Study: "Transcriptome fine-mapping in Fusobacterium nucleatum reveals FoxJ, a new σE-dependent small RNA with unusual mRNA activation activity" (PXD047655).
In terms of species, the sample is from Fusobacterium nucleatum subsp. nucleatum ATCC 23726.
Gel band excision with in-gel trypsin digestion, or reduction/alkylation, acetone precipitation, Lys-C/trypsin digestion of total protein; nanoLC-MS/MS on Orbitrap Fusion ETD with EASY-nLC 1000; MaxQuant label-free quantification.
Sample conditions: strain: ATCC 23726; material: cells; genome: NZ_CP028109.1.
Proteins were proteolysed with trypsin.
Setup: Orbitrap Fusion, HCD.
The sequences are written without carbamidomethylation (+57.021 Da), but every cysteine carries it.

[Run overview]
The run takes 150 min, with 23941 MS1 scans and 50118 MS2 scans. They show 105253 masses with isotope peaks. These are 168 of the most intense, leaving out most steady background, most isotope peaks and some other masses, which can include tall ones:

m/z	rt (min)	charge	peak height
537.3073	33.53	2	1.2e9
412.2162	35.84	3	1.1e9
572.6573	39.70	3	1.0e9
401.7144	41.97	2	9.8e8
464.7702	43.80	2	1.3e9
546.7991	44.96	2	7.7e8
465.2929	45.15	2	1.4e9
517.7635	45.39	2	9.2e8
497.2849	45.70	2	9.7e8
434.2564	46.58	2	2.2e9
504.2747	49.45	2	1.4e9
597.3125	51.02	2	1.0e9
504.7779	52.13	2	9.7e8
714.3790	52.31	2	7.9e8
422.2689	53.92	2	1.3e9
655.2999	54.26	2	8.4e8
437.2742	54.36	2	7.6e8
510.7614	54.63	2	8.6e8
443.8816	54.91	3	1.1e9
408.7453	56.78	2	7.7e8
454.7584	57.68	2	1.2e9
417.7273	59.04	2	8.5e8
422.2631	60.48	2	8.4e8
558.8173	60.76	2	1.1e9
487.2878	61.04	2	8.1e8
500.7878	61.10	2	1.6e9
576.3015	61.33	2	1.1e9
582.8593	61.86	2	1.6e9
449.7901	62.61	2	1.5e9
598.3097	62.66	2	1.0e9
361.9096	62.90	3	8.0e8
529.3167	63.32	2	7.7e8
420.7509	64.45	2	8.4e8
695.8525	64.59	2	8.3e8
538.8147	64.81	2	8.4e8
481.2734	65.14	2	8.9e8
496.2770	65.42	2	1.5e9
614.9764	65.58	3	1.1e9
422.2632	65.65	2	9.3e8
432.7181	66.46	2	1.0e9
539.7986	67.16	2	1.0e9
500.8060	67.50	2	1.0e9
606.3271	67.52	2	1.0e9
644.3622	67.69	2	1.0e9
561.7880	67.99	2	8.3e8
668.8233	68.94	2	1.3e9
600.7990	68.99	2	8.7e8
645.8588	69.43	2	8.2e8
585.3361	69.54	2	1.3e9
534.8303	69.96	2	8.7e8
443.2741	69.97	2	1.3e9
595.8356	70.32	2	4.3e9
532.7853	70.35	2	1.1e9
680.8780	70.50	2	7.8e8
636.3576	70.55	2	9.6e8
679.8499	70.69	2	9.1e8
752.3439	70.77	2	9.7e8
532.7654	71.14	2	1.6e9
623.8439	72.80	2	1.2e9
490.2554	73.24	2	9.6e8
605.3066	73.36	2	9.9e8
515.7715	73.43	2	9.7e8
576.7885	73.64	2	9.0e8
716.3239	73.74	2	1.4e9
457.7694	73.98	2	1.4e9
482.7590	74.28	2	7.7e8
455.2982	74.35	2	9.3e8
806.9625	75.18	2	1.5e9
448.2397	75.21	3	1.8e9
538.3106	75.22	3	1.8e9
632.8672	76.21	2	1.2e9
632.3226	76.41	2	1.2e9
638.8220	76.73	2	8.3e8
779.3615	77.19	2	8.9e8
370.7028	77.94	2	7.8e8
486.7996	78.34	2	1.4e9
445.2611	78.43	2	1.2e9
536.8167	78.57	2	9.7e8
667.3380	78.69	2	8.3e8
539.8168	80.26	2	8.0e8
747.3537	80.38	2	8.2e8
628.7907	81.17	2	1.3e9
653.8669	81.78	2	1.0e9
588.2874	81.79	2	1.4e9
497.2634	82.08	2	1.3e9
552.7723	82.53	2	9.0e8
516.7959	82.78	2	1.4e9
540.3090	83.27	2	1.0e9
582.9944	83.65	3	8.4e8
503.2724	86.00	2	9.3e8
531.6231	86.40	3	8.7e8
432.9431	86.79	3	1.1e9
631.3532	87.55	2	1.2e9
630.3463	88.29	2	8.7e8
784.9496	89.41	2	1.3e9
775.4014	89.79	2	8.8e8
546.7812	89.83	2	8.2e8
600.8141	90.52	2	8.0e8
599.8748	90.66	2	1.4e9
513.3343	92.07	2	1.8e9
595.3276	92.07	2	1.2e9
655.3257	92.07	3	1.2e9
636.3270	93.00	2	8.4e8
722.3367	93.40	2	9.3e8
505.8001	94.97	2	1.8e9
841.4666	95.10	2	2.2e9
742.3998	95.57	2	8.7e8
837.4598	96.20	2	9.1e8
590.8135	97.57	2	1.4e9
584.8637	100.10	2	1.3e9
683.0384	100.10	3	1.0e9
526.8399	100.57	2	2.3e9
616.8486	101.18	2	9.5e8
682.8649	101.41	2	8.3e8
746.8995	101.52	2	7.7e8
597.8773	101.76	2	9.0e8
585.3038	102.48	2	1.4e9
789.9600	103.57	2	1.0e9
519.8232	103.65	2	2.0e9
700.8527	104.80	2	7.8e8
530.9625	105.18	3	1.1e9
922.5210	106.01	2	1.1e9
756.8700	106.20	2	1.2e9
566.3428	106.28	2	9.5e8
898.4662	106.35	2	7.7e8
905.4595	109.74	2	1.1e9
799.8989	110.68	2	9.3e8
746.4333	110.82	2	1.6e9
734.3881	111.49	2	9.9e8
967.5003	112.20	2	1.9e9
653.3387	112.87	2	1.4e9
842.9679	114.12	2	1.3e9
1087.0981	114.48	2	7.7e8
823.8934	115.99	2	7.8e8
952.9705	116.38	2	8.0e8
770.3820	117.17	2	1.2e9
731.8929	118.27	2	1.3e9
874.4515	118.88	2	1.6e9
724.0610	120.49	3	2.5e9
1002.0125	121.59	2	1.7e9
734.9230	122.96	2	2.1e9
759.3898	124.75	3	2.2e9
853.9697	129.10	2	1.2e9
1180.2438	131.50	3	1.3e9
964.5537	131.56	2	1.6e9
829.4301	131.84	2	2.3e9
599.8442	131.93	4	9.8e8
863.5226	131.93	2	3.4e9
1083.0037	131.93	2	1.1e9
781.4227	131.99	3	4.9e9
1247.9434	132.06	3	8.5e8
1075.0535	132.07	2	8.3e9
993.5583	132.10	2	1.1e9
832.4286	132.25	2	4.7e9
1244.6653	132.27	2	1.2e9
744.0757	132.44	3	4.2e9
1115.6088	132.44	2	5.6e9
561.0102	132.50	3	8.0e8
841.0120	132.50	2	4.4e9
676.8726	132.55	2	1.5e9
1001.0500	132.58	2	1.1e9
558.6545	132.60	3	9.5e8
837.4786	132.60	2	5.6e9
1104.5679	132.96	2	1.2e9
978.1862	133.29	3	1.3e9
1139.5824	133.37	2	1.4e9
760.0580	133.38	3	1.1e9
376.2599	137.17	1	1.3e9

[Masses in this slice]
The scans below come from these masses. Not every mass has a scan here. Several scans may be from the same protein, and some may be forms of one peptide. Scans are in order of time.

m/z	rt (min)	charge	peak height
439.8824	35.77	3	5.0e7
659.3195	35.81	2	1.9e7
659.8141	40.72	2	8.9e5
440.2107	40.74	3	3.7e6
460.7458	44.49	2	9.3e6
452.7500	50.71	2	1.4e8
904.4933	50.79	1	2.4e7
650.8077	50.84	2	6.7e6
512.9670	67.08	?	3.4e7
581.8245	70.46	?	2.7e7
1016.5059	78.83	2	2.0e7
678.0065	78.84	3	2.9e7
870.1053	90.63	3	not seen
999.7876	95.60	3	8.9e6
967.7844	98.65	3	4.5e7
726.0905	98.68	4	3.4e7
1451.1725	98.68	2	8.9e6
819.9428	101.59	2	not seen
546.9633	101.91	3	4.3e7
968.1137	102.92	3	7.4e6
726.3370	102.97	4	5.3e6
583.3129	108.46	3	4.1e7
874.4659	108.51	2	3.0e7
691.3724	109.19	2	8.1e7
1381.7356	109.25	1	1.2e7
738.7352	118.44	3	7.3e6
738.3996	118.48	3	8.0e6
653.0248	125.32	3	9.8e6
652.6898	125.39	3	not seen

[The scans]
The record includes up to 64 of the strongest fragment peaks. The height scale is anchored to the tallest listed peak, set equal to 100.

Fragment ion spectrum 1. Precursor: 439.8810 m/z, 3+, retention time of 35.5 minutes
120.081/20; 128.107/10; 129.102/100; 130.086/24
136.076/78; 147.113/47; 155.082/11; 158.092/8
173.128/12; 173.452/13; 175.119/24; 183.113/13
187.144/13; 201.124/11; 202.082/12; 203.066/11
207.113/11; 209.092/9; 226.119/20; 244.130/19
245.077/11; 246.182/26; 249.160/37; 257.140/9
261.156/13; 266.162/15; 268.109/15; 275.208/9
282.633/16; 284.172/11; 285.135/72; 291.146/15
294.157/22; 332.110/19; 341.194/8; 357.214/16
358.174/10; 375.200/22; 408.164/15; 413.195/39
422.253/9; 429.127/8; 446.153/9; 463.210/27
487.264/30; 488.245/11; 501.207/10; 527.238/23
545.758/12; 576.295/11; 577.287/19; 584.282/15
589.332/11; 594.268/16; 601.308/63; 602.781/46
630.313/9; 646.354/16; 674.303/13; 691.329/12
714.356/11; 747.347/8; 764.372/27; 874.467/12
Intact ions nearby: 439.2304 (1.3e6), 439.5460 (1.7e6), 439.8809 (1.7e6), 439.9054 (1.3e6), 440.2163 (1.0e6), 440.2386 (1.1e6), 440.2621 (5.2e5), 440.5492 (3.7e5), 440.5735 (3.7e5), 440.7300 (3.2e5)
Matched peaks:
m/z 175.12: y1
m/z 463.21: y3
m/z 576.30: y4
m/z 488.25: y7(2+)
m/z 545.76: y8(2+)
m/z 602.78: y9(2+)
m/z 158.09: y1-NH3
m/z 594.27: y9-NH3(2+)
Peptide call: LNDRDQLCQR
Confidence: 90%
Looks chimeric with: FHQNVNSDEVK (3+), giving y1 147.11, y2 246.18, b2 285.14, b3 413.20, b4 527.24, y5 577.29, y6 691.33

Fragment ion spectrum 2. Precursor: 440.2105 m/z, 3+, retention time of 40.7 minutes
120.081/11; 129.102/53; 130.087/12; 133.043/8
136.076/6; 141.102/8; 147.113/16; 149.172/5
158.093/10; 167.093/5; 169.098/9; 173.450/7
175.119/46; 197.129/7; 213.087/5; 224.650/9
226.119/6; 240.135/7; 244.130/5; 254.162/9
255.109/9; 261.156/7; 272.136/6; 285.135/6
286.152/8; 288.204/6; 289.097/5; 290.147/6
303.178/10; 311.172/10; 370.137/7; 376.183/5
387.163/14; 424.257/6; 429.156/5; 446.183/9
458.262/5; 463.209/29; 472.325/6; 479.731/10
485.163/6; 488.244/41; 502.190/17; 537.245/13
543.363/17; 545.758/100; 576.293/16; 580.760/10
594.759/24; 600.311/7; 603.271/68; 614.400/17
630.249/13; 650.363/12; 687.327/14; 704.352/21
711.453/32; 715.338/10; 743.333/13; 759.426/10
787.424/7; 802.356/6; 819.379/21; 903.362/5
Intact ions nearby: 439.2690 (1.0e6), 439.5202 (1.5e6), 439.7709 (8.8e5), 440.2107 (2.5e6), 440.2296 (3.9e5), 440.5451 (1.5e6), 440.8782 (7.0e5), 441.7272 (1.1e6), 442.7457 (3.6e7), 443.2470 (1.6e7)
Relative to scan 1, this peptide measures about 0.99 Da heavier. The peaks in common include that scan's y1, y3, y4, y7(2+) and y8(2+). Moved by the same mass, divided by the ion's charge: scan 1's y9(2+) to 603.27.
Matched peaks:
m/z 175.12: y1
m/z 303.18: y2
m/z 463.21: y3
m/z 576.29: y4
m/z 704.35: y5
m/z 819.38: y6
m/z 488.24: y7(2+)
m/z 545.76: y8(2+)
m/z 603.27: y9(2+)
m/z 743.33: b6
m/z 158.09: y1-NH3
m/z 286.15: y2-NH3
m/z 446.18: y3-NH3
m/z 687.33: y5-NH3
m/z 802.36: y6-NH3
m/z 479.73: y7-NH3(2+)
m/z 537.25: y8-NH3(2+)
m/z 594.76: y9-NH3(2+)
m/z 715.34: a6
m/z 272.14: int(DR)
m/z 289.10: int(CQ)
m/z 387.16: int(N(deam)DR)
m/z 502.19: int(N(deam)DRD)
m/z 133.04: Imm-C(cam)
Peptide call: LN(deam)DRDQLCQR
Confidence: 99%

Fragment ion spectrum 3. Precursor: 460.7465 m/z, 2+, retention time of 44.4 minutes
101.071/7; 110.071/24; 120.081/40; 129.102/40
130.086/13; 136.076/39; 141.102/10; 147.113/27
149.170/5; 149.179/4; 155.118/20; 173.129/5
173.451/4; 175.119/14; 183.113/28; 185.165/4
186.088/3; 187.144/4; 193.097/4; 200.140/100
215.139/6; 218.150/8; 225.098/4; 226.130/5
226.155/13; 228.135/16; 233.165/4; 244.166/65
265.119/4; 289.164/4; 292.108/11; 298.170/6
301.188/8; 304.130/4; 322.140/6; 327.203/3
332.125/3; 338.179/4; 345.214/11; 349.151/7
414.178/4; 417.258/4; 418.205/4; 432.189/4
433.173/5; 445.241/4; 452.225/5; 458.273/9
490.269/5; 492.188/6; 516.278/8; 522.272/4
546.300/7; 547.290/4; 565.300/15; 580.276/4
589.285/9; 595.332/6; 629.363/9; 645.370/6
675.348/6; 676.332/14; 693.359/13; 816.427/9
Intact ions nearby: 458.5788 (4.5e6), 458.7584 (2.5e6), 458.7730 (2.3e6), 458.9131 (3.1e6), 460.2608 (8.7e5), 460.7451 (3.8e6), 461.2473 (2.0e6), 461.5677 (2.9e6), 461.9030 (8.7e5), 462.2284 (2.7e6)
Matched peaks:
m/z 147.11: y1
m/z 244.17: y2
m/z 345.21: y3
m/z 565.30: y5
m/z 693.36: y6
m/z 228.14: b2
m/z 129.10: y1-H2O
m/z 130.09: y1-NH3
m/z 226.16: y2-H2O
m/z 327.20: y3-H2O
m/z 490.27: y4-H2O
m/z 547.29: y5-H2O
m/z 675.35: y6-H2O
m/z 676.33: y6-NH3
m/z 338.18: b3-H2O
m/z 200.14: a2
m/z 186.09: int(QG)
m/z 265.12: int(YT)
m/z 304.13: int(GYT-H2O)
m/z 322.14: int(GYT)
m/z 349.15: int(QGY)
m/z 101.07: Imm-Q
m/z 136.08: Imm-Y
Peptide call: NLQGYTPK
Confidence: 90%
Other contenders: NIIAGSM(ox)AK 10%

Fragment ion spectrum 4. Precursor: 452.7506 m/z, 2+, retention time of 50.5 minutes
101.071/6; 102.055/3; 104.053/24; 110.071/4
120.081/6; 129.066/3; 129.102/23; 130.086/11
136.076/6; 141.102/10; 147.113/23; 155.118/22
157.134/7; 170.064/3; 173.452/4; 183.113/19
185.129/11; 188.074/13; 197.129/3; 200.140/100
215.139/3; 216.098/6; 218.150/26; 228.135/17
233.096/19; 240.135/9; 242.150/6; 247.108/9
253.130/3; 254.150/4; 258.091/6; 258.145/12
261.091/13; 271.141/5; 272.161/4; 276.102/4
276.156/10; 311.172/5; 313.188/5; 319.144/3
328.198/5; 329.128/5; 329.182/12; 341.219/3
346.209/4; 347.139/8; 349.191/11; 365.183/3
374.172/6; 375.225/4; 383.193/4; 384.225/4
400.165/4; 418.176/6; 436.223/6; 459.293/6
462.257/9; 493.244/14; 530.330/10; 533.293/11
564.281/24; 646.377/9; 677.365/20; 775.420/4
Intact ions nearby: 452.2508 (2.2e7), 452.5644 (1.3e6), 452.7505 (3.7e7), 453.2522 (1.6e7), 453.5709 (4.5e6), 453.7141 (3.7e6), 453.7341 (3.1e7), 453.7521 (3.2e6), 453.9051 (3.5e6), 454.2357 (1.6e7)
Matched peaks:
m/z 147.11: y1
m/z 218.15: y2
m/z 349.19: y3
m/z 436.22: y4
m/z 493.24: y5
m/z 564.28: y6
m/z 677.37: y7
m/z 228.14: b2
m/z 341.22: b3
m/z 129.10: y1-H2O
m/z 130.09: y1-NH3
m/z 200.14: a2
m/z 101.07: int(AG-CO)
m/z 129.07: int(AG)
m/z 157.13: int(IA-CO)
m/z 185.13: int(IA)
m/z 216.10: int(AGS)
m/z 242.15: int(IAG)
m/z 258.09: int(GSM-H2O)
m/z 276.10: int(GSM)
m/z 329.18: int(IAGS)
m/z 347.14: int(AGSM)
m/z 104.05: Imm-M
Peptide call: NIIAGSMAK
Confidence: 99%
Looks chimeric with: MEIASVEK (2+), giving b2 261.09, y2 276.16, b3 374.17, y3 375.23, y4 462.26, y5 533.29, y6 646.38, y7 775.42

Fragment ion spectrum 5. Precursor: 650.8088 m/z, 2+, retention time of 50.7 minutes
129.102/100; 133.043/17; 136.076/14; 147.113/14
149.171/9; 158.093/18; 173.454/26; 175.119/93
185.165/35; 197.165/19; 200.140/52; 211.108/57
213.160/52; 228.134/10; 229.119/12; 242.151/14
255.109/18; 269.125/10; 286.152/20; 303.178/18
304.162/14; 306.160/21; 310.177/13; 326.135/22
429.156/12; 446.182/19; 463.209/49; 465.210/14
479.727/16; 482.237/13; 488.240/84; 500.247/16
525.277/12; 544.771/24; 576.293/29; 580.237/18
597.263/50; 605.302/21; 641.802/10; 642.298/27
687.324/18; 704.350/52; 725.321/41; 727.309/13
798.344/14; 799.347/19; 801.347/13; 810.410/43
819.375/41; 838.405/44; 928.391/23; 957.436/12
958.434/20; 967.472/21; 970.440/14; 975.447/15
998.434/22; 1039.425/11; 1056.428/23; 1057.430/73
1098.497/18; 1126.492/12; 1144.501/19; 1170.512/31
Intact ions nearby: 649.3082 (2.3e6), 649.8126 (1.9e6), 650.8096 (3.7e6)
Compared with scan 1, the neutral mass is about 17.02 Da lighter. Shared peaks include that scan's y1, y3, y4 and y7(2+).
Matched peaks:
m/z 175.12: y1
m/z 303.18: y2
m/z 463.21: y3
m/z 576.29: y4
m/z 704.35: y5
m/z 819.38: y6
m/z 488.24: y7(2+)
m/z 211.11: b2
m/z 326.14: b3
m/z 482.24: b4
m/z 597.26: b5
m/z 725.32: b6
m/z 838.41: b7
m/z 998.43: b8
m/z 1126.49: b9
m/z 158.09: y1-NH3
m/z 286.15: y2-NH3
m/z 446.18: y3-NH3
m/z 687.32: y5-NH3
m/z 479.73: y7-NH3(2+)
m/z 465.21: b4-NH3
m/z 580.24: b5-NH3
m/z 810.41: a7
m/z 970.44: a8
m/z 1098.50: a9
m/z 641.80: p-H2O(2+)
m/z 642.30: p-NH3(2+)
m/z 242.15: int(QL)
m/z 133.04: Imm-C(cam)
Peptide call: LN(-nh3)DRDQLCQR
Confidence: 65%

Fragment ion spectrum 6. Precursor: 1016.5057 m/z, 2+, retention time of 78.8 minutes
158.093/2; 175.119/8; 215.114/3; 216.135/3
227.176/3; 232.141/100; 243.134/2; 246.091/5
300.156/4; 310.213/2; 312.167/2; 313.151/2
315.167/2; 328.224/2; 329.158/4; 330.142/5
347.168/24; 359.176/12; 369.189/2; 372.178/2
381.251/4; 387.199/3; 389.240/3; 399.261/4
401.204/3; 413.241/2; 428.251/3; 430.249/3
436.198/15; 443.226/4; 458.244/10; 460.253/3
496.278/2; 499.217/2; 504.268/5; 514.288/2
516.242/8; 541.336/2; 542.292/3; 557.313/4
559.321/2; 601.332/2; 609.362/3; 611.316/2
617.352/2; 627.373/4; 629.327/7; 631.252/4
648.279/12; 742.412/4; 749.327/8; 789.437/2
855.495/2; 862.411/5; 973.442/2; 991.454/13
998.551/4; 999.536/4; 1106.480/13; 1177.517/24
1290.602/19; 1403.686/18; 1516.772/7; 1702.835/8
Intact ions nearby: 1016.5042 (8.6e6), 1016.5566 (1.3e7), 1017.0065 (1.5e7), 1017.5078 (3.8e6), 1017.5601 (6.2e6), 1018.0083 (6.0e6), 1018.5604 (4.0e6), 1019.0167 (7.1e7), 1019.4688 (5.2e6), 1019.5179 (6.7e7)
Matched peaks:
m/z 175.12: y1
m/z 436.20: y3
m/z 648.28: y5
m/z 749.33: y6
m/z 862.41: y7
m/z 991.45: y8
m/z 1106.48: y9
m/z 1177.52: y10
m/z 1290.60: y11
m/z 1403.69: y12
m/z 1516.77: y13
m/z 1702.84: y15
m/z 387.20: b4
m/z 516.24: b5
m/z 629.33: b6
m/z 742.41: b7
m/z 855.50: b8
m/z 158.09: y1-NH3
m/z 631.25: y5-NH3
m/z 973.44: y8-H2O
m/z 312.17: b3-H2O
m/z 313.15: b3-NH3
m/z 369.19: b4-H2O
m/z 499.22: b5-NH3
m/z 611.32: b6-H2O
m/z 601.33: a6
m/z 216.14: int(SK)
m/z 227.18: int(IL)
m/z 243.13: int(EI)
m/z 300.16: int(GEI)
m/z 315.17: int(KGE)
m/z 413.24: int(GEIL)
m/z 428.25: int(KGEI)
Peptide call: NSKGEILLADEITPDTCR
Confidence: 99%

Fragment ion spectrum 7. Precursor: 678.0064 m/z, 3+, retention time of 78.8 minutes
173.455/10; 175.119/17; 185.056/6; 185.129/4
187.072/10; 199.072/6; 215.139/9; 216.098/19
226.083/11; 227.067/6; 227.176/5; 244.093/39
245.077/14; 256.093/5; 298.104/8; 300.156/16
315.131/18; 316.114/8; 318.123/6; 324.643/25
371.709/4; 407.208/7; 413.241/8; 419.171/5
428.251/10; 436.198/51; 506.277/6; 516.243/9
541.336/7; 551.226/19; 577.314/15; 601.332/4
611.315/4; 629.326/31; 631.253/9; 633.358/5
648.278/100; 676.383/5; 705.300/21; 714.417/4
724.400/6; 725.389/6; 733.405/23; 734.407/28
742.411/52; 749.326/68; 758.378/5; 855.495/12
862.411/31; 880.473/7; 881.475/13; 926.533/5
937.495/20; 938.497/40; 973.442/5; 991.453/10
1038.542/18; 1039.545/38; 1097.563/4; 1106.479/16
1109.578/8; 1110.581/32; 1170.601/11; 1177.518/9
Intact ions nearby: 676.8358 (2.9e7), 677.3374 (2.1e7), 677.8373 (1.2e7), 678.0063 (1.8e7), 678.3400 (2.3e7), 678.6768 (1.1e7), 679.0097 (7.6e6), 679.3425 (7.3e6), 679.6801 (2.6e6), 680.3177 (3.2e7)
The same neutral mass as scan 6, at another charge and at about the same time. Shared peaks include that scan's y1, y3, y5, y6, y7, y8, y9 and y10.
Matched peaks:
m/z 175.12: y1
m/z 436.20: y3
m/z 551.23: y4
m/z 648.28: y5
m/z 324.64: y5(2+)
m/z 749.33: y6
m/z 862.41: y7
m/z 991.45: y8
m/z 1106.48: y9
m/z 1177.52: y10
m/z 516.24: b5
m/z 629.33: b6
m/z 742.41: b7
m/z 371.71: b7(2+)
m/z 855.50: b8
m/z 428.25: b8(2+)
m/z 926.53: b9
m/z 1170.60: b11
m/z 318.12: y2-NH3
m/z 419.17: y3-NH3
m/z 631.25: y5-NH3
m/z 973.44: y8-H2O
m/z 185.06: b2-NH3
m/z 611.32: b6-H2O
m/z 724.40: b7-H2O
m/z 725.39: b7-NH3
m/z 601.33: a6
m/z 714.42: a7
m/z 185.13: int(LA)
m/z 187.07: int(GE)
m/z 215.14: int(IT)
m/z 227.07: int(DE-H2O)
m/z 227.18: int(IL)
m/z 245.08: int(DE)
m/z 298.10: int(ADE-H2O)
m/z 300.16: int(GEI)
m/z 316.11: int(ADE)
m/z 413.24: int(GEIL)
Peptide call: NSKGEILLADEITPDTCR
Confidence: 99%
Looks chimeric with: NEATGFGVAVTMR (2+), giving b2 244.09, b3 315.13, y3 407.21, y4 506.28, y5 577.31, y6 676.38, y7 733.41, y8 880.47, y9 937.50, y10 1038.54, y11 1109.58

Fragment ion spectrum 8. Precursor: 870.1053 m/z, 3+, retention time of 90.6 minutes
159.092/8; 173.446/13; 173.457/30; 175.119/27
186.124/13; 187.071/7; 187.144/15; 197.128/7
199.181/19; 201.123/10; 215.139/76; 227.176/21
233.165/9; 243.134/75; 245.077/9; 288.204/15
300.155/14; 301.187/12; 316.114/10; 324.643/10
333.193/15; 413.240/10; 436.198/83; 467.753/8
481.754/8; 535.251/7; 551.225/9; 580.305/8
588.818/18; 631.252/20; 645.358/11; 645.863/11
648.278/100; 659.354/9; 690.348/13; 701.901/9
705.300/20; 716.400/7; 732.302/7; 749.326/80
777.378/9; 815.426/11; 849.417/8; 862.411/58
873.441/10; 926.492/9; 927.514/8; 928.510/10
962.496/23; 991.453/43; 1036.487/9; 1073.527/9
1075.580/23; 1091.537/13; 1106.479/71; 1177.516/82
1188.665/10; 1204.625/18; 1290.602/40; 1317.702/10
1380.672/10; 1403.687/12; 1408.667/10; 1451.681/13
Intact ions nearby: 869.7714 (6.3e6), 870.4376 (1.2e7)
Matched peaks:
m/z 175.12: y1
m/z 436.20: y3
m/z 551.23: y4
m/z 648.28: y5
m/z 324.64: y5(2+)
m/z 749.33: y6
m/z 862.41: y7
m/z 991.45: y8
m/z 1106.48: y9
m/z 1177.52: y10
m/z 1290.60: y11
m/z 1403.69: y12
m/z 243.13: b2
m/z 690.35: b6
m/z 777.38: b7
m/z 962.50: b9
m/z 481.75: b9(2+)
m/z 1091.54: b10
m/z 1204.63: b11
m/z 1317.70: b12
m/z 659.35: b12(2+)
m/z 631.25: y5-NH3
m/z 732.30: y6-NH3
m/z 1073.53: b10-H2O
m/z 215.14: a2
m/z 186.12: int(GK)
m/z 187.07: int(GE)
m/z 199.18: int(IL-CO)
m/z 227.18: int(IL)
m/z 245.08: int(DE)
m/z 300.16: int(GEI)
m/z 316.11: int(ADE)
m/z 333.19: int(FGK)
m/z 413.24: int(GEIL)
Peptide call: IEFGKN(deam)SKGEILLADEITPDTCR picked at isotope +1
Confidence: 90%

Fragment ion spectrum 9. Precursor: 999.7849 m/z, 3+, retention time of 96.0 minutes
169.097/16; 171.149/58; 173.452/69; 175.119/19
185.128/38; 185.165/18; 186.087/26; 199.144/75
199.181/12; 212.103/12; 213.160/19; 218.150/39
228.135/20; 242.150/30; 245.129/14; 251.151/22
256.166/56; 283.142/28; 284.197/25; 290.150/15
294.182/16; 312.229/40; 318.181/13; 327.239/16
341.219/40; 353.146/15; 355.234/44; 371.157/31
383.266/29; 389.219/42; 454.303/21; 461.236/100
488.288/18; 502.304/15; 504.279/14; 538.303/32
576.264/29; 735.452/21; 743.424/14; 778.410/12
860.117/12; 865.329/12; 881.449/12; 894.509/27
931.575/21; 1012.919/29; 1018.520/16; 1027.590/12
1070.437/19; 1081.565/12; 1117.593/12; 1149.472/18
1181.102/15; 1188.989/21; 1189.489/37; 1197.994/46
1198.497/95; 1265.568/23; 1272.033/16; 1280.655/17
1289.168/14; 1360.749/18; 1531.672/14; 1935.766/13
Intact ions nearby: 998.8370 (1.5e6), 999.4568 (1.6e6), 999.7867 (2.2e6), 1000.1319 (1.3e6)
Matched peaks:
m/z 294.18: y2
m/z 538.30: y4
Peptide call: CQNAGQEAGSLTPESTGAPVEEEDPFFK picked at isotope +2
Confidence: 50%

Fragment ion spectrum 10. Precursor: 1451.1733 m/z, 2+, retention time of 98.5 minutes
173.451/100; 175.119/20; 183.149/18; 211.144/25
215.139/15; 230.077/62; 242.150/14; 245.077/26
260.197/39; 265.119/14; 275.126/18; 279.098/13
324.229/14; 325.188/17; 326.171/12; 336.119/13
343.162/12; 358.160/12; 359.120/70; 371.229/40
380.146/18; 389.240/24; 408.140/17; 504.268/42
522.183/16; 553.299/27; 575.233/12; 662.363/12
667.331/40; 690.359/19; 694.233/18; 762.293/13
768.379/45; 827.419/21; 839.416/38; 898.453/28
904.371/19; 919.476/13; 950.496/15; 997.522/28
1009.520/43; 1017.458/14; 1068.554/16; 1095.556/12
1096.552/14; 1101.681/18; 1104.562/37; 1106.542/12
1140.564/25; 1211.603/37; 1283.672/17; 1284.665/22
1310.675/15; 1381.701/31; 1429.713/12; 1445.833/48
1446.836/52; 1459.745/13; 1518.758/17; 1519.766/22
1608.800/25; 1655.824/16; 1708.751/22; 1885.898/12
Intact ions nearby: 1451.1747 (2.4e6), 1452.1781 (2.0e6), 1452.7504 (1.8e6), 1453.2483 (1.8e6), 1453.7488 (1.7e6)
Matched peaks:
m/z 260.20: y2
m/z 389.24: y3
m/z 504.27: y4
m/z 667.33: y5
m/z 768.38: y6
m/z 839.42: y7
m/z 1009.52: y9
m/z 1140.56: y10
m/z 1211.60: y11
m/z 1310.68: y12
m/z 1381.70: y13
m/z 1518.76: y14
m/z 1655.82: y15
m/z 1104.56: y20(2+)
m/z 230.08: b2
m/z 359.12: b3
m/z 522.18: b4
m/z 694.23: b6
m/z 904.37: b8
m/z 1017.46: b9
m/z 371.23: y3-H2O
m/z 1095.56: y20-H2O(2+)
m/z 183.15: int(PL-CO)
m/z 211.14: int(PL)
m/z 242.15: int(AVA)
m/z 245.08: int(DE)
m/z 265.12: int(TY)
m/z 275.13: int(HH)
m/z 279.10: int(YD)
m/z 324.23: int(PLI)
m/z 326.17: int(DPL)
m/z 336.12: int(YGD)
m/z 343.16: int(IND)
m/z 358.16: int(DEL)
m/z 380.15: int(TYD)
m/z 408.14: int(DEY)
m/z 553.30: int(PLIND)
m/z 690.36: int(PLINDH)
m/z 1519.77: y14+i
Peptide call: NDEYGDPLINDHHAVAMGLATYDELK
Confidence: 99%

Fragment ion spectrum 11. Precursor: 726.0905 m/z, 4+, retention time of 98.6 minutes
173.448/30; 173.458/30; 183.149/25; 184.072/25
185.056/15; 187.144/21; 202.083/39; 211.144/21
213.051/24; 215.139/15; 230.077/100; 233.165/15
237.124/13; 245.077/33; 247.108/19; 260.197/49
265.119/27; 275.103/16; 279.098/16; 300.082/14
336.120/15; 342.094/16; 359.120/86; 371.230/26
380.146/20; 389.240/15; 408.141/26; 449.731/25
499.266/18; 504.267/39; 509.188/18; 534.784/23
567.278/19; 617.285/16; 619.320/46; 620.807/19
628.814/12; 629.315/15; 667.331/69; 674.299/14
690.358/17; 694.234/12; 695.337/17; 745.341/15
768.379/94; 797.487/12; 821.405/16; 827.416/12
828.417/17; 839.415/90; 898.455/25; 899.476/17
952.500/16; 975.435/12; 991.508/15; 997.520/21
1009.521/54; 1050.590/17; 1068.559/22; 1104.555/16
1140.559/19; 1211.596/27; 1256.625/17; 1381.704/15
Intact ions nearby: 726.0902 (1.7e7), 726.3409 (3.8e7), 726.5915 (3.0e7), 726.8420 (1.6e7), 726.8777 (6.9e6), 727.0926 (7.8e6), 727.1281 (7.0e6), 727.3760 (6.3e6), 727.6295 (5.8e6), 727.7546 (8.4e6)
The same neutral mass as scan 10, at another charge and at about the same time. Shared peaks include that scan's y5, y6, y7, y9, y10, y11, y13 and y20(2+).
Matched peaks:
m/z 260.20: y2
m/z 389.24: y3
m/z 504.27: y4
m/z 667.33: y5
m/z 768.38: y6
m/z 839.42: y7
m/z 952.50: y8
m/z 1009.52: y9
m/z 1140.56: y10
m/z 1211.60: y11
m/z 1381.70: y13
m/z 828.42: y15(2+)
m/z 1104.56: y20(2+)
m/z 230.08: b2
m/z 359.12: b3
m/z 694.23: b6
m/z 975.44: b18(2+)
m/z 371.23: y3-H2O
m/z 821.41: y7-H2O
m/z 991.51: y9-H2O
m/z 213.05: b2-NH3
m/z 342.09: b3-NH3
m/z 202.08: a2
m/z 183.15: int(PL-CO)
m/z 211.14: int(PL)
m/z 237.12: int(TY-CO)
m/z 245.08: int(DE)
m/z 247.11: int(TY-H2O)
m/z 265.12: int(TY)
m/z 279.10: int(YD)
m/z 336.12: int(YGD)
m/z 380.15: int(TYD)
m/z 408.14: int(DEY)
m/z 509.19: int(TYDE)
m/z 690.36: int(PLINDH)
Peptide call: NDEYGDPLINDHHAVAMGLATYDELK
Confidence: 99%

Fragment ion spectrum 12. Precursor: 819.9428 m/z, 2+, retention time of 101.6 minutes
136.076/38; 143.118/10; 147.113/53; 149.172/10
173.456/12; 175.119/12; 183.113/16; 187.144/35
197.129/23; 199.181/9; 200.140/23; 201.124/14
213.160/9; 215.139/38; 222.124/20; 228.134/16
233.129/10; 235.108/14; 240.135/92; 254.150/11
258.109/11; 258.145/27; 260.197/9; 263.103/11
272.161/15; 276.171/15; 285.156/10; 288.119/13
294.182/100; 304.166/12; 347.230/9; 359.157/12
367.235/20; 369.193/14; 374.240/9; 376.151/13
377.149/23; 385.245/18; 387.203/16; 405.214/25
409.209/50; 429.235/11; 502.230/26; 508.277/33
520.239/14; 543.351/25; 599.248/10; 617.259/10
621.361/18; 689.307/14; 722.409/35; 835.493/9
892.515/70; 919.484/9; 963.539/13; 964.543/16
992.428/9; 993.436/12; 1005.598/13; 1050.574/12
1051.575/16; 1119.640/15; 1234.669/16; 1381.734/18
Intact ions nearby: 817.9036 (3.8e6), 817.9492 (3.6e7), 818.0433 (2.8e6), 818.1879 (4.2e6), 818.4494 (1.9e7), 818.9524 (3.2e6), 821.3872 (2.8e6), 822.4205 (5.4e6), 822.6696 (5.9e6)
Matched peaks:
m/z 147.11: y1
m/z 294.18: y2
m/z 409.21: y3
m/z 508.28: y4
m/z 621.36: y5
m/z 722.41: y6
m/z 835.49: y7
m/z 892.52: y8
m/z 1005.60: y9
m/z 1119.64: y10
m/z 1234.67: y11
m/z 1381.73: y12
m/z 258.15: b2
m/z 405.21: b3
m/z 520.24: b4
m/z 276.17: y2-H2O
m/z 240.14: b2-H2O
m/z 387.20: b3-H2O
m/z 502.23: b4-H2O
m/z 617.26: b5-NH3
m/z 187.14: int(IT-CO)
m/z 197.13: int(IT-H2O)
m/z 200.14: int(NI-CO)
m/z 213.16: int(LV)
m/z 215.14: int(IT)
m/z 228.13: int(NI)
m/z 235.11: int(FD-CO)
m/z 254.15: int(GIT-H2O)
m/z 263.10: int(FD)
m/z 272.16: int(GIT)
m/z 285.16: int(NIG)
m/z 377.15: int(FDN)
m/z 385.25: int(IGIT)
m/z 429.24: int(TLVD)
Peptide call: EKFDNIGITLVDFK
Confidence: 99%

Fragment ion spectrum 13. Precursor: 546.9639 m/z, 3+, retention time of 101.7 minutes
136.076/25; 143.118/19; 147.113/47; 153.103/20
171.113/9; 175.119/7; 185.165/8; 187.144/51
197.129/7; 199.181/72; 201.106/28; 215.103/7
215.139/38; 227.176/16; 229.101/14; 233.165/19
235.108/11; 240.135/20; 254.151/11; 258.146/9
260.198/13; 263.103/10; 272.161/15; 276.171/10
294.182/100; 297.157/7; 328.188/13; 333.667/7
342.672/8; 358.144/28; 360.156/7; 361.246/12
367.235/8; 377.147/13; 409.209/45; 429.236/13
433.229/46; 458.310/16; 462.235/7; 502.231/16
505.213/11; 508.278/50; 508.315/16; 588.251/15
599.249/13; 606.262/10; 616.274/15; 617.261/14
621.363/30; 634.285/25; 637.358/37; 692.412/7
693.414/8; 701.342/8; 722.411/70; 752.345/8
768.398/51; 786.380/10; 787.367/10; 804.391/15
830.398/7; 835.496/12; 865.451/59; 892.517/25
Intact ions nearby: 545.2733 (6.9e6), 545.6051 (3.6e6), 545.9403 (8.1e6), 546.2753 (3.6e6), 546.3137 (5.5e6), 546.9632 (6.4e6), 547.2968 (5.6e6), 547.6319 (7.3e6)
Same neutral mass as scan 12, at another charge and at about the same time. Shared peaks include scan 12's y1, y2, y3, y4, y5, y6, y7 and y8.
Matched peaks:
m/z 147.11: y1
m/z 294.18: y2
m/z 409.21: y3
m/z 508.28: y4
m/z 621.36: y5
m/z 722.41: y6
m/z 835.50: y7
m/z 892.52: y8
m/z 258.15: b2
m/z 634.29: b5
m/z 804.39: b7
m/z 276.17: y2-H2O
m/z 240.14: b2-H2O
m/z 502.23: b4-H2O
m/z 616.27: b5-H2O
m/z 617.26: b5-NH3
m/z 786.38: b7-H2O
m/z 787.37: b7-NH3
m/z 254.15: int(GIT-H2O)
m/z 272.16: int(GIT)
m/z 328.19: int(LVD)
m/z 377.15: int(FDN)
m/z 429.24: int(TLVD)
Peptide call: EKFDNIGITLVDFK
Confidence: 99%
Looks chimeric with: LLPMEFTLK (2+), giving b2 227.18, y2 260.20, y3 361.25, y4 508.32, y5 637.36, y6 768.40, y7 865.45

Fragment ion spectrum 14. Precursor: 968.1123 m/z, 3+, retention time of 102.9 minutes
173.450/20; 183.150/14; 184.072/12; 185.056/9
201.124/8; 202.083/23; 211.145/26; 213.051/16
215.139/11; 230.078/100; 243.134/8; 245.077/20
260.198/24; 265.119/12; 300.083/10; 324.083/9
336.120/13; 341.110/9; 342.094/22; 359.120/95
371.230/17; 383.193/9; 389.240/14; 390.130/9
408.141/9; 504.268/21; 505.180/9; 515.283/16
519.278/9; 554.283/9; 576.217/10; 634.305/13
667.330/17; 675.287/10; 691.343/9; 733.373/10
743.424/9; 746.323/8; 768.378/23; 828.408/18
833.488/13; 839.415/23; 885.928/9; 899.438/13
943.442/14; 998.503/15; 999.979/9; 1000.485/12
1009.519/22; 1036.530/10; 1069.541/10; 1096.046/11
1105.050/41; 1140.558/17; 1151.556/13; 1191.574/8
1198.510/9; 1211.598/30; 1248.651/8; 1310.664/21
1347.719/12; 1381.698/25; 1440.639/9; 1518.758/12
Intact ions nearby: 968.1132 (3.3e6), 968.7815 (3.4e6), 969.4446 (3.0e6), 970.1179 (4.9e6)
Against scan 11, this peptide measures about 0.98 Da heavier. The peaks in common include scan 11's y5, y6, y7, y9, y10, y11, y13 and y15(2+). Shifted by that mass, divided by the ion's charge: scan 11's y20(2+) to 1105.05.
Matched peaks:
m/z 260.20: y2
m/z 389.24: y3
m/z 504.27: y4
m/z 667.33: y5
m/z 768.38: y6
m/z 839.42: y7
m/z 1009.52: y9
m/z 1140.56: y10
m/z 1211.60: y11
m/z 1310.66: y12
m/z 1381.70: y13
m/z 1518.76: y14
m/z 828.41: y15(2+)
m/z 885.93: y16(2+)
m/z 943.44: y17(2+)
m/z 999.98: y18(2+)
m/z 1105.05: y20(2+)
m/z 230.08: b2
m/z 359.12: b3
m/z 371.23: y3-H2O
m/z 1096.05: y20-H2O(2+)
m/z 213.05: b2-NH3
m/z 341.11: b3-H2O
m/z 342.09: b3-NH3
m/z 202.08: a2
m/z 183.15: int(PL-CO)
m/z 211.15: int(PL)
m/z 215.14: int(EL-CO)
m/z 243.13: int(EL)
m/z 245.08: int(DE)
m/z 265.12: int(TY)
m/z 336.12: int(YGD)
m/z 383.19: int(GDPL)
m/z 390.13: int(DEY-H2O)
m/z 408.14: int(DEY)
m/z 505.18: int(N(deam)DHH)
m/z 554.28: int(PLIN(deam)D)
m/z 691.34: int(PLIN(deam)DH)
m/z 1000.49: y18(2+)+i
Peptide call: NDEYGDPLIN(deam)DHHAVAMGLATYDELK
Confidence: 99%

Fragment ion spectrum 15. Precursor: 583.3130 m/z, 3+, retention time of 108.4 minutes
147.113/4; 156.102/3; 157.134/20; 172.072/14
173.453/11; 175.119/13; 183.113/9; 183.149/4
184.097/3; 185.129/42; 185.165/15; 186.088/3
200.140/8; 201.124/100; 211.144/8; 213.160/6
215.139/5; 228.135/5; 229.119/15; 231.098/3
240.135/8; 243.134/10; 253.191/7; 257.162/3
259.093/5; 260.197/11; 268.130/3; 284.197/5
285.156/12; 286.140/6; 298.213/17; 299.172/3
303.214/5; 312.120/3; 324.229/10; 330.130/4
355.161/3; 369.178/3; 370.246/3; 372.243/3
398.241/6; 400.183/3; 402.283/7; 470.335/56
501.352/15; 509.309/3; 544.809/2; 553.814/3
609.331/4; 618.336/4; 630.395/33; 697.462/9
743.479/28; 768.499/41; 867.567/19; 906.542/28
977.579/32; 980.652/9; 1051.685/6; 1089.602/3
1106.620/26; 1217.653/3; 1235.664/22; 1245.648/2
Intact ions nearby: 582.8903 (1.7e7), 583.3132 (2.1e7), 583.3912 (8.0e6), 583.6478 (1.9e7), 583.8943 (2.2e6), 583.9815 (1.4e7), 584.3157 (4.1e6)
Matched peaks:
m/z 175.12: y1
m/z 303.21: y2
m/z 402.28: y3
m/z 501.35: y4
m/z 630.40: y5
m/z 743.48: y6
m/z 372.24: y6(2+)
m/z 906.54: y7
m/z 977.58: y8
m/z 1106.62: y9
m/z 553.81: y9(2+)
m/z 1235.66: y10
m/z 618.34: y10(2+)
m/z 229.12: b2
m/z 286.14: b3
m/z 400.18: b4
m/z 1089.60: y9-NH3
m/z 544.81: y9-H2O(2+)
m/z 1217.65: y10-H2O
m/z 609.33: y10-H2O(2+)
m/z 268.13: b3-H2O
m/z 201.12: a2
m/z 172.07: int(GN)
m/z 200.14: int(NI-CO)
m/z 215.14: int(IE-CO)
m/z 228.14: int(NI)
m/z 231.10: int(EE-CO)
m/z 243.13: int(IE)
m/z 259.09: int(EE)
m/z 285.16: int(LGN)
m/z 312.12: int(EEA-H2O)
m/z 330.13: int(EEA)
m/z 398.24: int(LGNI)
Peptide call: DLGNIEEAYIEVVKR
Confidence: 99%

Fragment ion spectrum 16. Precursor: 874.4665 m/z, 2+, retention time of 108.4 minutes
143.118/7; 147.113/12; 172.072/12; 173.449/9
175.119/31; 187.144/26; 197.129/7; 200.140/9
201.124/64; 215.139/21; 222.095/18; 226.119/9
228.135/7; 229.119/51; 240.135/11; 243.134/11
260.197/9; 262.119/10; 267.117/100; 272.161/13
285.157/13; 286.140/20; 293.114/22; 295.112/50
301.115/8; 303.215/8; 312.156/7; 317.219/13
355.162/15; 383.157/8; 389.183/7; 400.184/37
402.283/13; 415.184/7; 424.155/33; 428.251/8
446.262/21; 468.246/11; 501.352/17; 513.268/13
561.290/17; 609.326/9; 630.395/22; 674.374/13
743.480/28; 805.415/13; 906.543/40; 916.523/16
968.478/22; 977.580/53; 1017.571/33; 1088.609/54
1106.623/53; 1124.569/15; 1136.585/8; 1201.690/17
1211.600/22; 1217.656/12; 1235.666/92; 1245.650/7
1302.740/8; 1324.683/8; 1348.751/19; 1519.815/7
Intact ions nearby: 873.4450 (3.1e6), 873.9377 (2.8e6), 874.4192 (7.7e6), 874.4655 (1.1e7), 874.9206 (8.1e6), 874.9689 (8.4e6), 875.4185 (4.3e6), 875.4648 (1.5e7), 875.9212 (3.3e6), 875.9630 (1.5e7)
The same neutral mass as scan 15, in a different charge state and at about the same time. Shared peaks include that scan's y3, y4, y5, y6, y7, y8, y9 and y10.
Matched peaks:
m/z 175.12: y1
m/z 303.22: y2
m/z 402.28: y3
m/z 501.35: y4
m/z 630.40: y5
m/z 743.48: y6
m/z 906.54: y7
m/z 977.58: y8
m/z 1106.62: y9
m/z 1235.67: y10
m/z 1348.75: y11
m/z 1519.82: y13
m/z 229.12: b2
m/z 286.14: b3
m/z 400.18: b4
m/z 513.27: b5
m/z 1088.61: y9-H2O
m/z 1217.66: y10-H2O
m/z 609.33: y10-H2O(2+)
m/z 383.16: b4-NH3
m/z 201.12: a2
m/z 172.07: int(GN)
m/z 200.14: int(NI-CO)
m/z 215.14: int(IE-CO)
m/z 228.14: int(NI)
m/z 243.13: int(IE)
m/z 285.16: int(LGN)
Peptide call: DLGNIEEAYIEVVKR
Confidence: 99%
Looks chimeric with: MYEISGVYMLDEGLK (2+), giving y1 147.11, y2 260.20, b2 295.11, y3 317.22, b3 424.16, y4 446.26, y5 561.29, y6 674.37, y7 805.42, y8 968.48, y10 1124.57, y11 1211.60, y12 1324.68

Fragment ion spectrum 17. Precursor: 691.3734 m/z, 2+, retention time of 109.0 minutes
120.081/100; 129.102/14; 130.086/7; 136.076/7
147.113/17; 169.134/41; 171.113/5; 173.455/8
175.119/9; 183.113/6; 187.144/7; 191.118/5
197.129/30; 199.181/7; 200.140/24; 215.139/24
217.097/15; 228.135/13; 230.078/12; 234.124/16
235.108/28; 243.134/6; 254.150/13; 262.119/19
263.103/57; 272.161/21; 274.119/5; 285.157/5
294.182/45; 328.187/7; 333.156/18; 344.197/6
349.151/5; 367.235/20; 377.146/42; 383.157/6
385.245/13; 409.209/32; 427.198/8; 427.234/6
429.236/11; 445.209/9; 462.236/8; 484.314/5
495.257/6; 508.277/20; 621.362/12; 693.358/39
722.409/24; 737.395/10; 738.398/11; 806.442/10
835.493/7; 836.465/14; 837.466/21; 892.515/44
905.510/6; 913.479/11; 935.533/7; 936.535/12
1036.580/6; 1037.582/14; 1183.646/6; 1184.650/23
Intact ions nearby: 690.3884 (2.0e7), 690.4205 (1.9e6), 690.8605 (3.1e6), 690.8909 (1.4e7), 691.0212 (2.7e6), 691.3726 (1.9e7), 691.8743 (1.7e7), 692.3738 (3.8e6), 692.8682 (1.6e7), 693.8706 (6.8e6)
Against scan 13, the neutral mass is about 257.14 Da lighter. Shared peaks include scan 13's y1, y2, y3, y4, y5, y6, y7 and y8. Shifted by that mass: that scan's b5 to 377.15 (b3 here).
Matched peaks:
m/z 147.11: y1
m/z 294.18: y2
m/z 409.21: y3
m/z 508.28: y4
m/z 621.36: y5
m/z 722.41: y6
m/z 835.49: y7
m/z 892.52: y8
m/z 263.10: b2
m/z 377.15: b3
m/z 129.10: y1-H2O
m/z 130.09: y1-NH3
m/z 235.11: a2
m/z 349.15: a3
m/z 171.11: int(IG)
m/z 187.14: int(IT-CO)
m/z 197.13: int(IT-H2O)
m/z 200.14: int(NI-CO)
m/z 215.14: int(IT)
m/z 228.14: int(NI)
m/z 230.08: int(DN)
m/z 254.15: int(GIT-H2O)
m/z 272.16: int(GIT)
m/z 285.16: int(NIG)
m/z 328.19: int(LVD)
m/z 385.25: int(IGIT)
m/z 429.24: int(TLVD)
m/z 120.08: Imm-F
Peptide call: FDNIGITLVDFK
Confidence: 99%

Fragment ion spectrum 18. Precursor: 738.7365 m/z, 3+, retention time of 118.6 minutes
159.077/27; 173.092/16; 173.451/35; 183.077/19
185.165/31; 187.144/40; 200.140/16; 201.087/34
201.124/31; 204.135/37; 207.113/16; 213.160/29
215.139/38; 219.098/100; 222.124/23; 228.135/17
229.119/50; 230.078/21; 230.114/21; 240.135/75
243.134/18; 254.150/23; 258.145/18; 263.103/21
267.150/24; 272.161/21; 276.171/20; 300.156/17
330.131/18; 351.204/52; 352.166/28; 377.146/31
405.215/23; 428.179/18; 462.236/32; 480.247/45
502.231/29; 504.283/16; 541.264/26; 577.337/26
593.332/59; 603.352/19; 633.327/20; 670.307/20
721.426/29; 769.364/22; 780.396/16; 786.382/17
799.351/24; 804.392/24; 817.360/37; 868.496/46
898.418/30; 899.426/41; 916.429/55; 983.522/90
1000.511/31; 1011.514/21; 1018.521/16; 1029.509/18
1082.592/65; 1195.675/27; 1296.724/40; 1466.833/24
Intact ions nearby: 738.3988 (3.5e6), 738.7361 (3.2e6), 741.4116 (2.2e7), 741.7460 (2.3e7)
Matched peaks:
m/z 204.14: y2
m/z 351.20: y3
m/z 480.25: y4
m/z 593.33: y5
m/z 721.43: y6
m/z 868.50: y7
m/z 983.52: y8
m/z 1082.59: y9
m/z 1195.68: y10
m/z 1296.72: y11
m/z 1466.83: y13
m/z 258.15: b2
m/z 405.22: b3
m/z 804.39: b7
m/z 1018.52: b9
m/z 462.24: y4-H2O
m/z 240.14: b2-H2O
m/z 502.23: b4-H2O
m/z 786.38: b7-H2O
m/z 1000.51: b9-H2O
m/z 254.15: int(GIT-H2O)
m/z 272.16: int(GIT)
m/z 377.15: int(FDN)
m/z 504.28: int(DFKI)
Peptide call: EKFDNIGITLVDFKIEFGK picked at isotope +1
Confidence: 99%

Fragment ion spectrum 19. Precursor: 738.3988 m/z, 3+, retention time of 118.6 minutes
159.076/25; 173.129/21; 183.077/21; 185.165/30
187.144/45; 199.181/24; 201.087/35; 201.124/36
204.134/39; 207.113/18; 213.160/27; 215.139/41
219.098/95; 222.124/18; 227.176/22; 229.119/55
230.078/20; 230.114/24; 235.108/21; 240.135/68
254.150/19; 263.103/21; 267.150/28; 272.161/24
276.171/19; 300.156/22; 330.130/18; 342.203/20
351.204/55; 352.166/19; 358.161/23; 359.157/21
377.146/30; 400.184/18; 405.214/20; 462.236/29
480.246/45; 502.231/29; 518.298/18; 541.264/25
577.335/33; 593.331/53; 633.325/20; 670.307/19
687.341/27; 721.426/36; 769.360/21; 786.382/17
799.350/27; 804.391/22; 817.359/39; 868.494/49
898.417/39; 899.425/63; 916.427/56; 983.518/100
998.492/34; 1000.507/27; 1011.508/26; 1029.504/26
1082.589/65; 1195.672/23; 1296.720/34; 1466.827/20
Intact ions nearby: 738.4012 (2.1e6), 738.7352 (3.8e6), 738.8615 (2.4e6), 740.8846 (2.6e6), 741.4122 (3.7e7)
Against scan 12, this peptide measures about 574.30 Da heavier. Recurring here: that scan's b3. Shifted by that mass: scan 12's y1 to 721.43 (y6 here), y2 to 868.49 (y7 here), y3 to 983.52 (y8 here), y4 to 1082.59 (y9 here), y5 to 1195.67 (y10 here).
Matched peaks:
m/z 204.13: y2
m/z 351.20: y3
m/z 480.25: y4
m/z 593.33: y5
m/z 721.43: y6
m/z 868.49: y7
m/z 983.52: y8
m/z 1082.59: y9
m/z 1195.67: y10
m/z 1296.72: y11
m/z 1466.83: y13
m/z 405.21: b3
m/z 804.39: b7
m/z 462.24: y4-H2O
m/z 240.14: b2-H2O
m/z 502.23: b4-H2O
m/z 786.38: b7-H2O
m/z 1000.51: b9-H2O
m/z 254.15: int(GIT-H2O)
m/z 272.16: int(GIT)
m/z 377.15: int(FDN)
m/z 400.18: int(DNIG)
m/z 518.30: int(FKIE)
Peptide call: EKFDNIGITLVDFKIEFGK
Confidence: 99%

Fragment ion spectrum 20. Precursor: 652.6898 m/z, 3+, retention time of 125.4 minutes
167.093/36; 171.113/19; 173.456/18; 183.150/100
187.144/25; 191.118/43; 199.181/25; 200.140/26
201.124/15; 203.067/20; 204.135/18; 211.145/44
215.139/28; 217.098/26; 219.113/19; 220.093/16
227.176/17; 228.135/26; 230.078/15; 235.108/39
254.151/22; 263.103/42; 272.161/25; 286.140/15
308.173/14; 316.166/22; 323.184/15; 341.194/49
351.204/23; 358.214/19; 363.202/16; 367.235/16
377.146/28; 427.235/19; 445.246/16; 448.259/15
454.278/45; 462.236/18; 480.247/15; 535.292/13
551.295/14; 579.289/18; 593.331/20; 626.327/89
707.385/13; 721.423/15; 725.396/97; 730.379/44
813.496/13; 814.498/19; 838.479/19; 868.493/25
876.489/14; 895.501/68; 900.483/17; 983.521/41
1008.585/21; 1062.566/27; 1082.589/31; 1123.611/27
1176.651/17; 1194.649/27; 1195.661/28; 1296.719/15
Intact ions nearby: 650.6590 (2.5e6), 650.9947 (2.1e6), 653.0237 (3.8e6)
Compared with scan 19, the neutral mass is about 257.13 Da lighter. The peaks in common include that scan's y3, y4, y5, y6, y7, y8, y9 and y11.
Matched peaks:
m/z 204.14: y2
m/z 351.20: y3
m/z 480.25: y4
m/z 593.33: y5
m/z 721.42: y6
m/z 868.49: y7
m/z 983.52: y8
m/z 1082.59: y9
m/z 1296.72: y11
m/z 263.10: b2
m/z 377.15: b3
m/z 462.24: y4-H2O
m/z 838.48: y15-H2O(2+)
m/z 235.11: a2
m/z 254.15: int(GIT-H2O)
m/z 272.16: int(GIT)
Peptide call: FDNIGITLVDFKIEFGK
Confidence: 99%

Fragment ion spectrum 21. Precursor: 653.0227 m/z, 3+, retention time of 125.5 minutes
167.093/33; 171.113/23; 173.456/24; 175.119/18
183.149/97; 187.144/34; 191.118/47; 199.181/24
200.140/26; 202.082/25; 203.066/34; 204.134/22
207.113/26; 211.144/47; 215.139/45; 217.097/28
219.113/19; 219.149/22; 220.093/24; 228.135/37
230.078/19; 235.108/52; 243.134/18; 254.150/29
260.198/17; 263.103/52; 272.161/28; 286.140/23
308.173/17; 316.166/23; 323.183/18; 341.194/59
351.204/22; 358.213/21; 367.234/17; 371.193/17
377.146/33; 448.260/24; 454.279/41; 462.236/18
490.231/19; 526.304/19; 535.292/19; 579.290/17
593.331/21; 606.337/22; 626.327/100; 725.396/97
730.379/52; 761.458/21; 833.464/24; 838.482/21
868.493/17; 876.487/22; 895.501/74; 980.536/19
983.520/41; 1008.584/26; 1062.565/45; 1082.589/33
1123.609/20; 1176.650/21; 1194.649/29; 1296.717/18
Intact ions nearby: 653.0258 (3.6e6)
Matched peaks:
m/z 204.13: y2
m/z 351.20: y3
m/z 593.33: y5
m/z 868.49: y7
m/z 983.52: y8
m/z 1082.59: y9
m/z 1296.72: y11
m/z 263.10: b2
m/z 377.15: b3
m/z 490.23: b4
m/z 462.24: y4-H2O
m/z 838.48: y15-H2O(2+)
m/z 235.11: a2
m/z 254.15: int(GIT-H2O)
m/z 272.16: int(GIT)
Peptide call: FDNIGITLVDFKIEFGK picked at isotope +1
Confidence: 99%

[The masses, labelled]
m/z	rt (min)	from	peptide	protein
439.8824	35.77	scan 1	LNDRDQLCQR	purC
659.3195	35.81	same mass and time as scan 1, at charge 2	LNDRDQLCQR	purC
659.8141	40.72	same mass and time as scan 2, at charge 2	LN(deam)DRDQLCQR	purC
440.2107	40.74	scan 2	LN(deam)DRDQLCQR	purC
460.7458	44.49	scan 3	NLQGYTPK	-
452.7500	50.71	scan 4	NIIAGSMAK	purC
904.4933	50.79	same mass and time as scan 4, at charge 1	NIIAGSMAK	purC
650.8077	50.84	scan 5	LN(-nh3)DRDQLCQR (uncertain)	purC, if the peptide is right
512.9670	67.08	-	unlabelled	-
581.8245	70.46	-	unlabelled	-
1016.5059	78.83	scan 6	NSKGEILLADEITPDTCR	purC
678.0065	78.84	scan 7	NSKGEILLADEITPDTCR	purC
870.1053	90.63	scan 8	IEFGKN(deam)SKGEILLADEITPDTCR picked at isotope +1	purC
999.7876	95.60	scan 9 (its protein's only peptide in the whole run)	CQNAGQEAGSLTPESTGAPVEEEDPFFK picked at isotope +2 (only a guess)	SERPINF1 of Bos taurus, a contaminant, if the peptide is right (rests on one peptide)
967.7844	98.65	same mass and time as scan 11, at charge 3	NDEYGDPLINDHHAVAMGLATYDELK	purC
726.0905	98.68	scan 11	NDEYGDPLINDHHAVAMGLATYDELK	purC
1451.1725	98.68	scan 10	NDEYGDPLINDHHAVAMGLATYDELK	purC
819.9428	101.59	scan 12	EKFDNIGITLVDFK	purC
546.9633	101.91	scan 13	EKFDNIGITLVDFK	purC
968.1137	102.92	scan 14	NDEYGDPLIN(deam)DHHAVAMGLATYDELK	purC
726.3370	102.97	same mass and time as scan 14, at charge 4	NDEYGDPLIN(deam)DHHAVAMGLATYDELK	purC
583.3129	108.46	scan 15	DLGNIEEAYIEVVKR	purC
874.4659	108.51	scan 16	DLGNIEEAYIEVVKR	purC
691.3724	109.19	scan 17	FDNIGITLVDFK	purC
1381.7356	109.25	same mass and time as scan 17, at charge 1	FDNIGITLVDFK	purC
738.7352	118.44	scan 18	EKFDNIGITLVDFKIEFGK picked at isotope +1	purC
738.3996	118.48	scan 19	EKFDNIGITLVDFKIEFGK	purC
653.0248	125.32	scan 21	FDNIGITLVDFKIEFGK picked at isotope +1	purC
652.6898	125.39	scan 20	FDNIGITLVDFKIEFGK	purC

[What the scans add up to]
- Scans 1, 2, 4, 6, 7, 8, 10, 11, 12, 13, 14, 15, 16, 17, 18, 19, 20 and 21: 10 peptides of Phosphoribosylaminoimidazole-succinocarboxamide synthase (purC, Q8REV1). These scans cover residues 74-83, 95-103, 124-149, 164-200 and 218-232 of its 237 residues. Scan 5 may belong here too.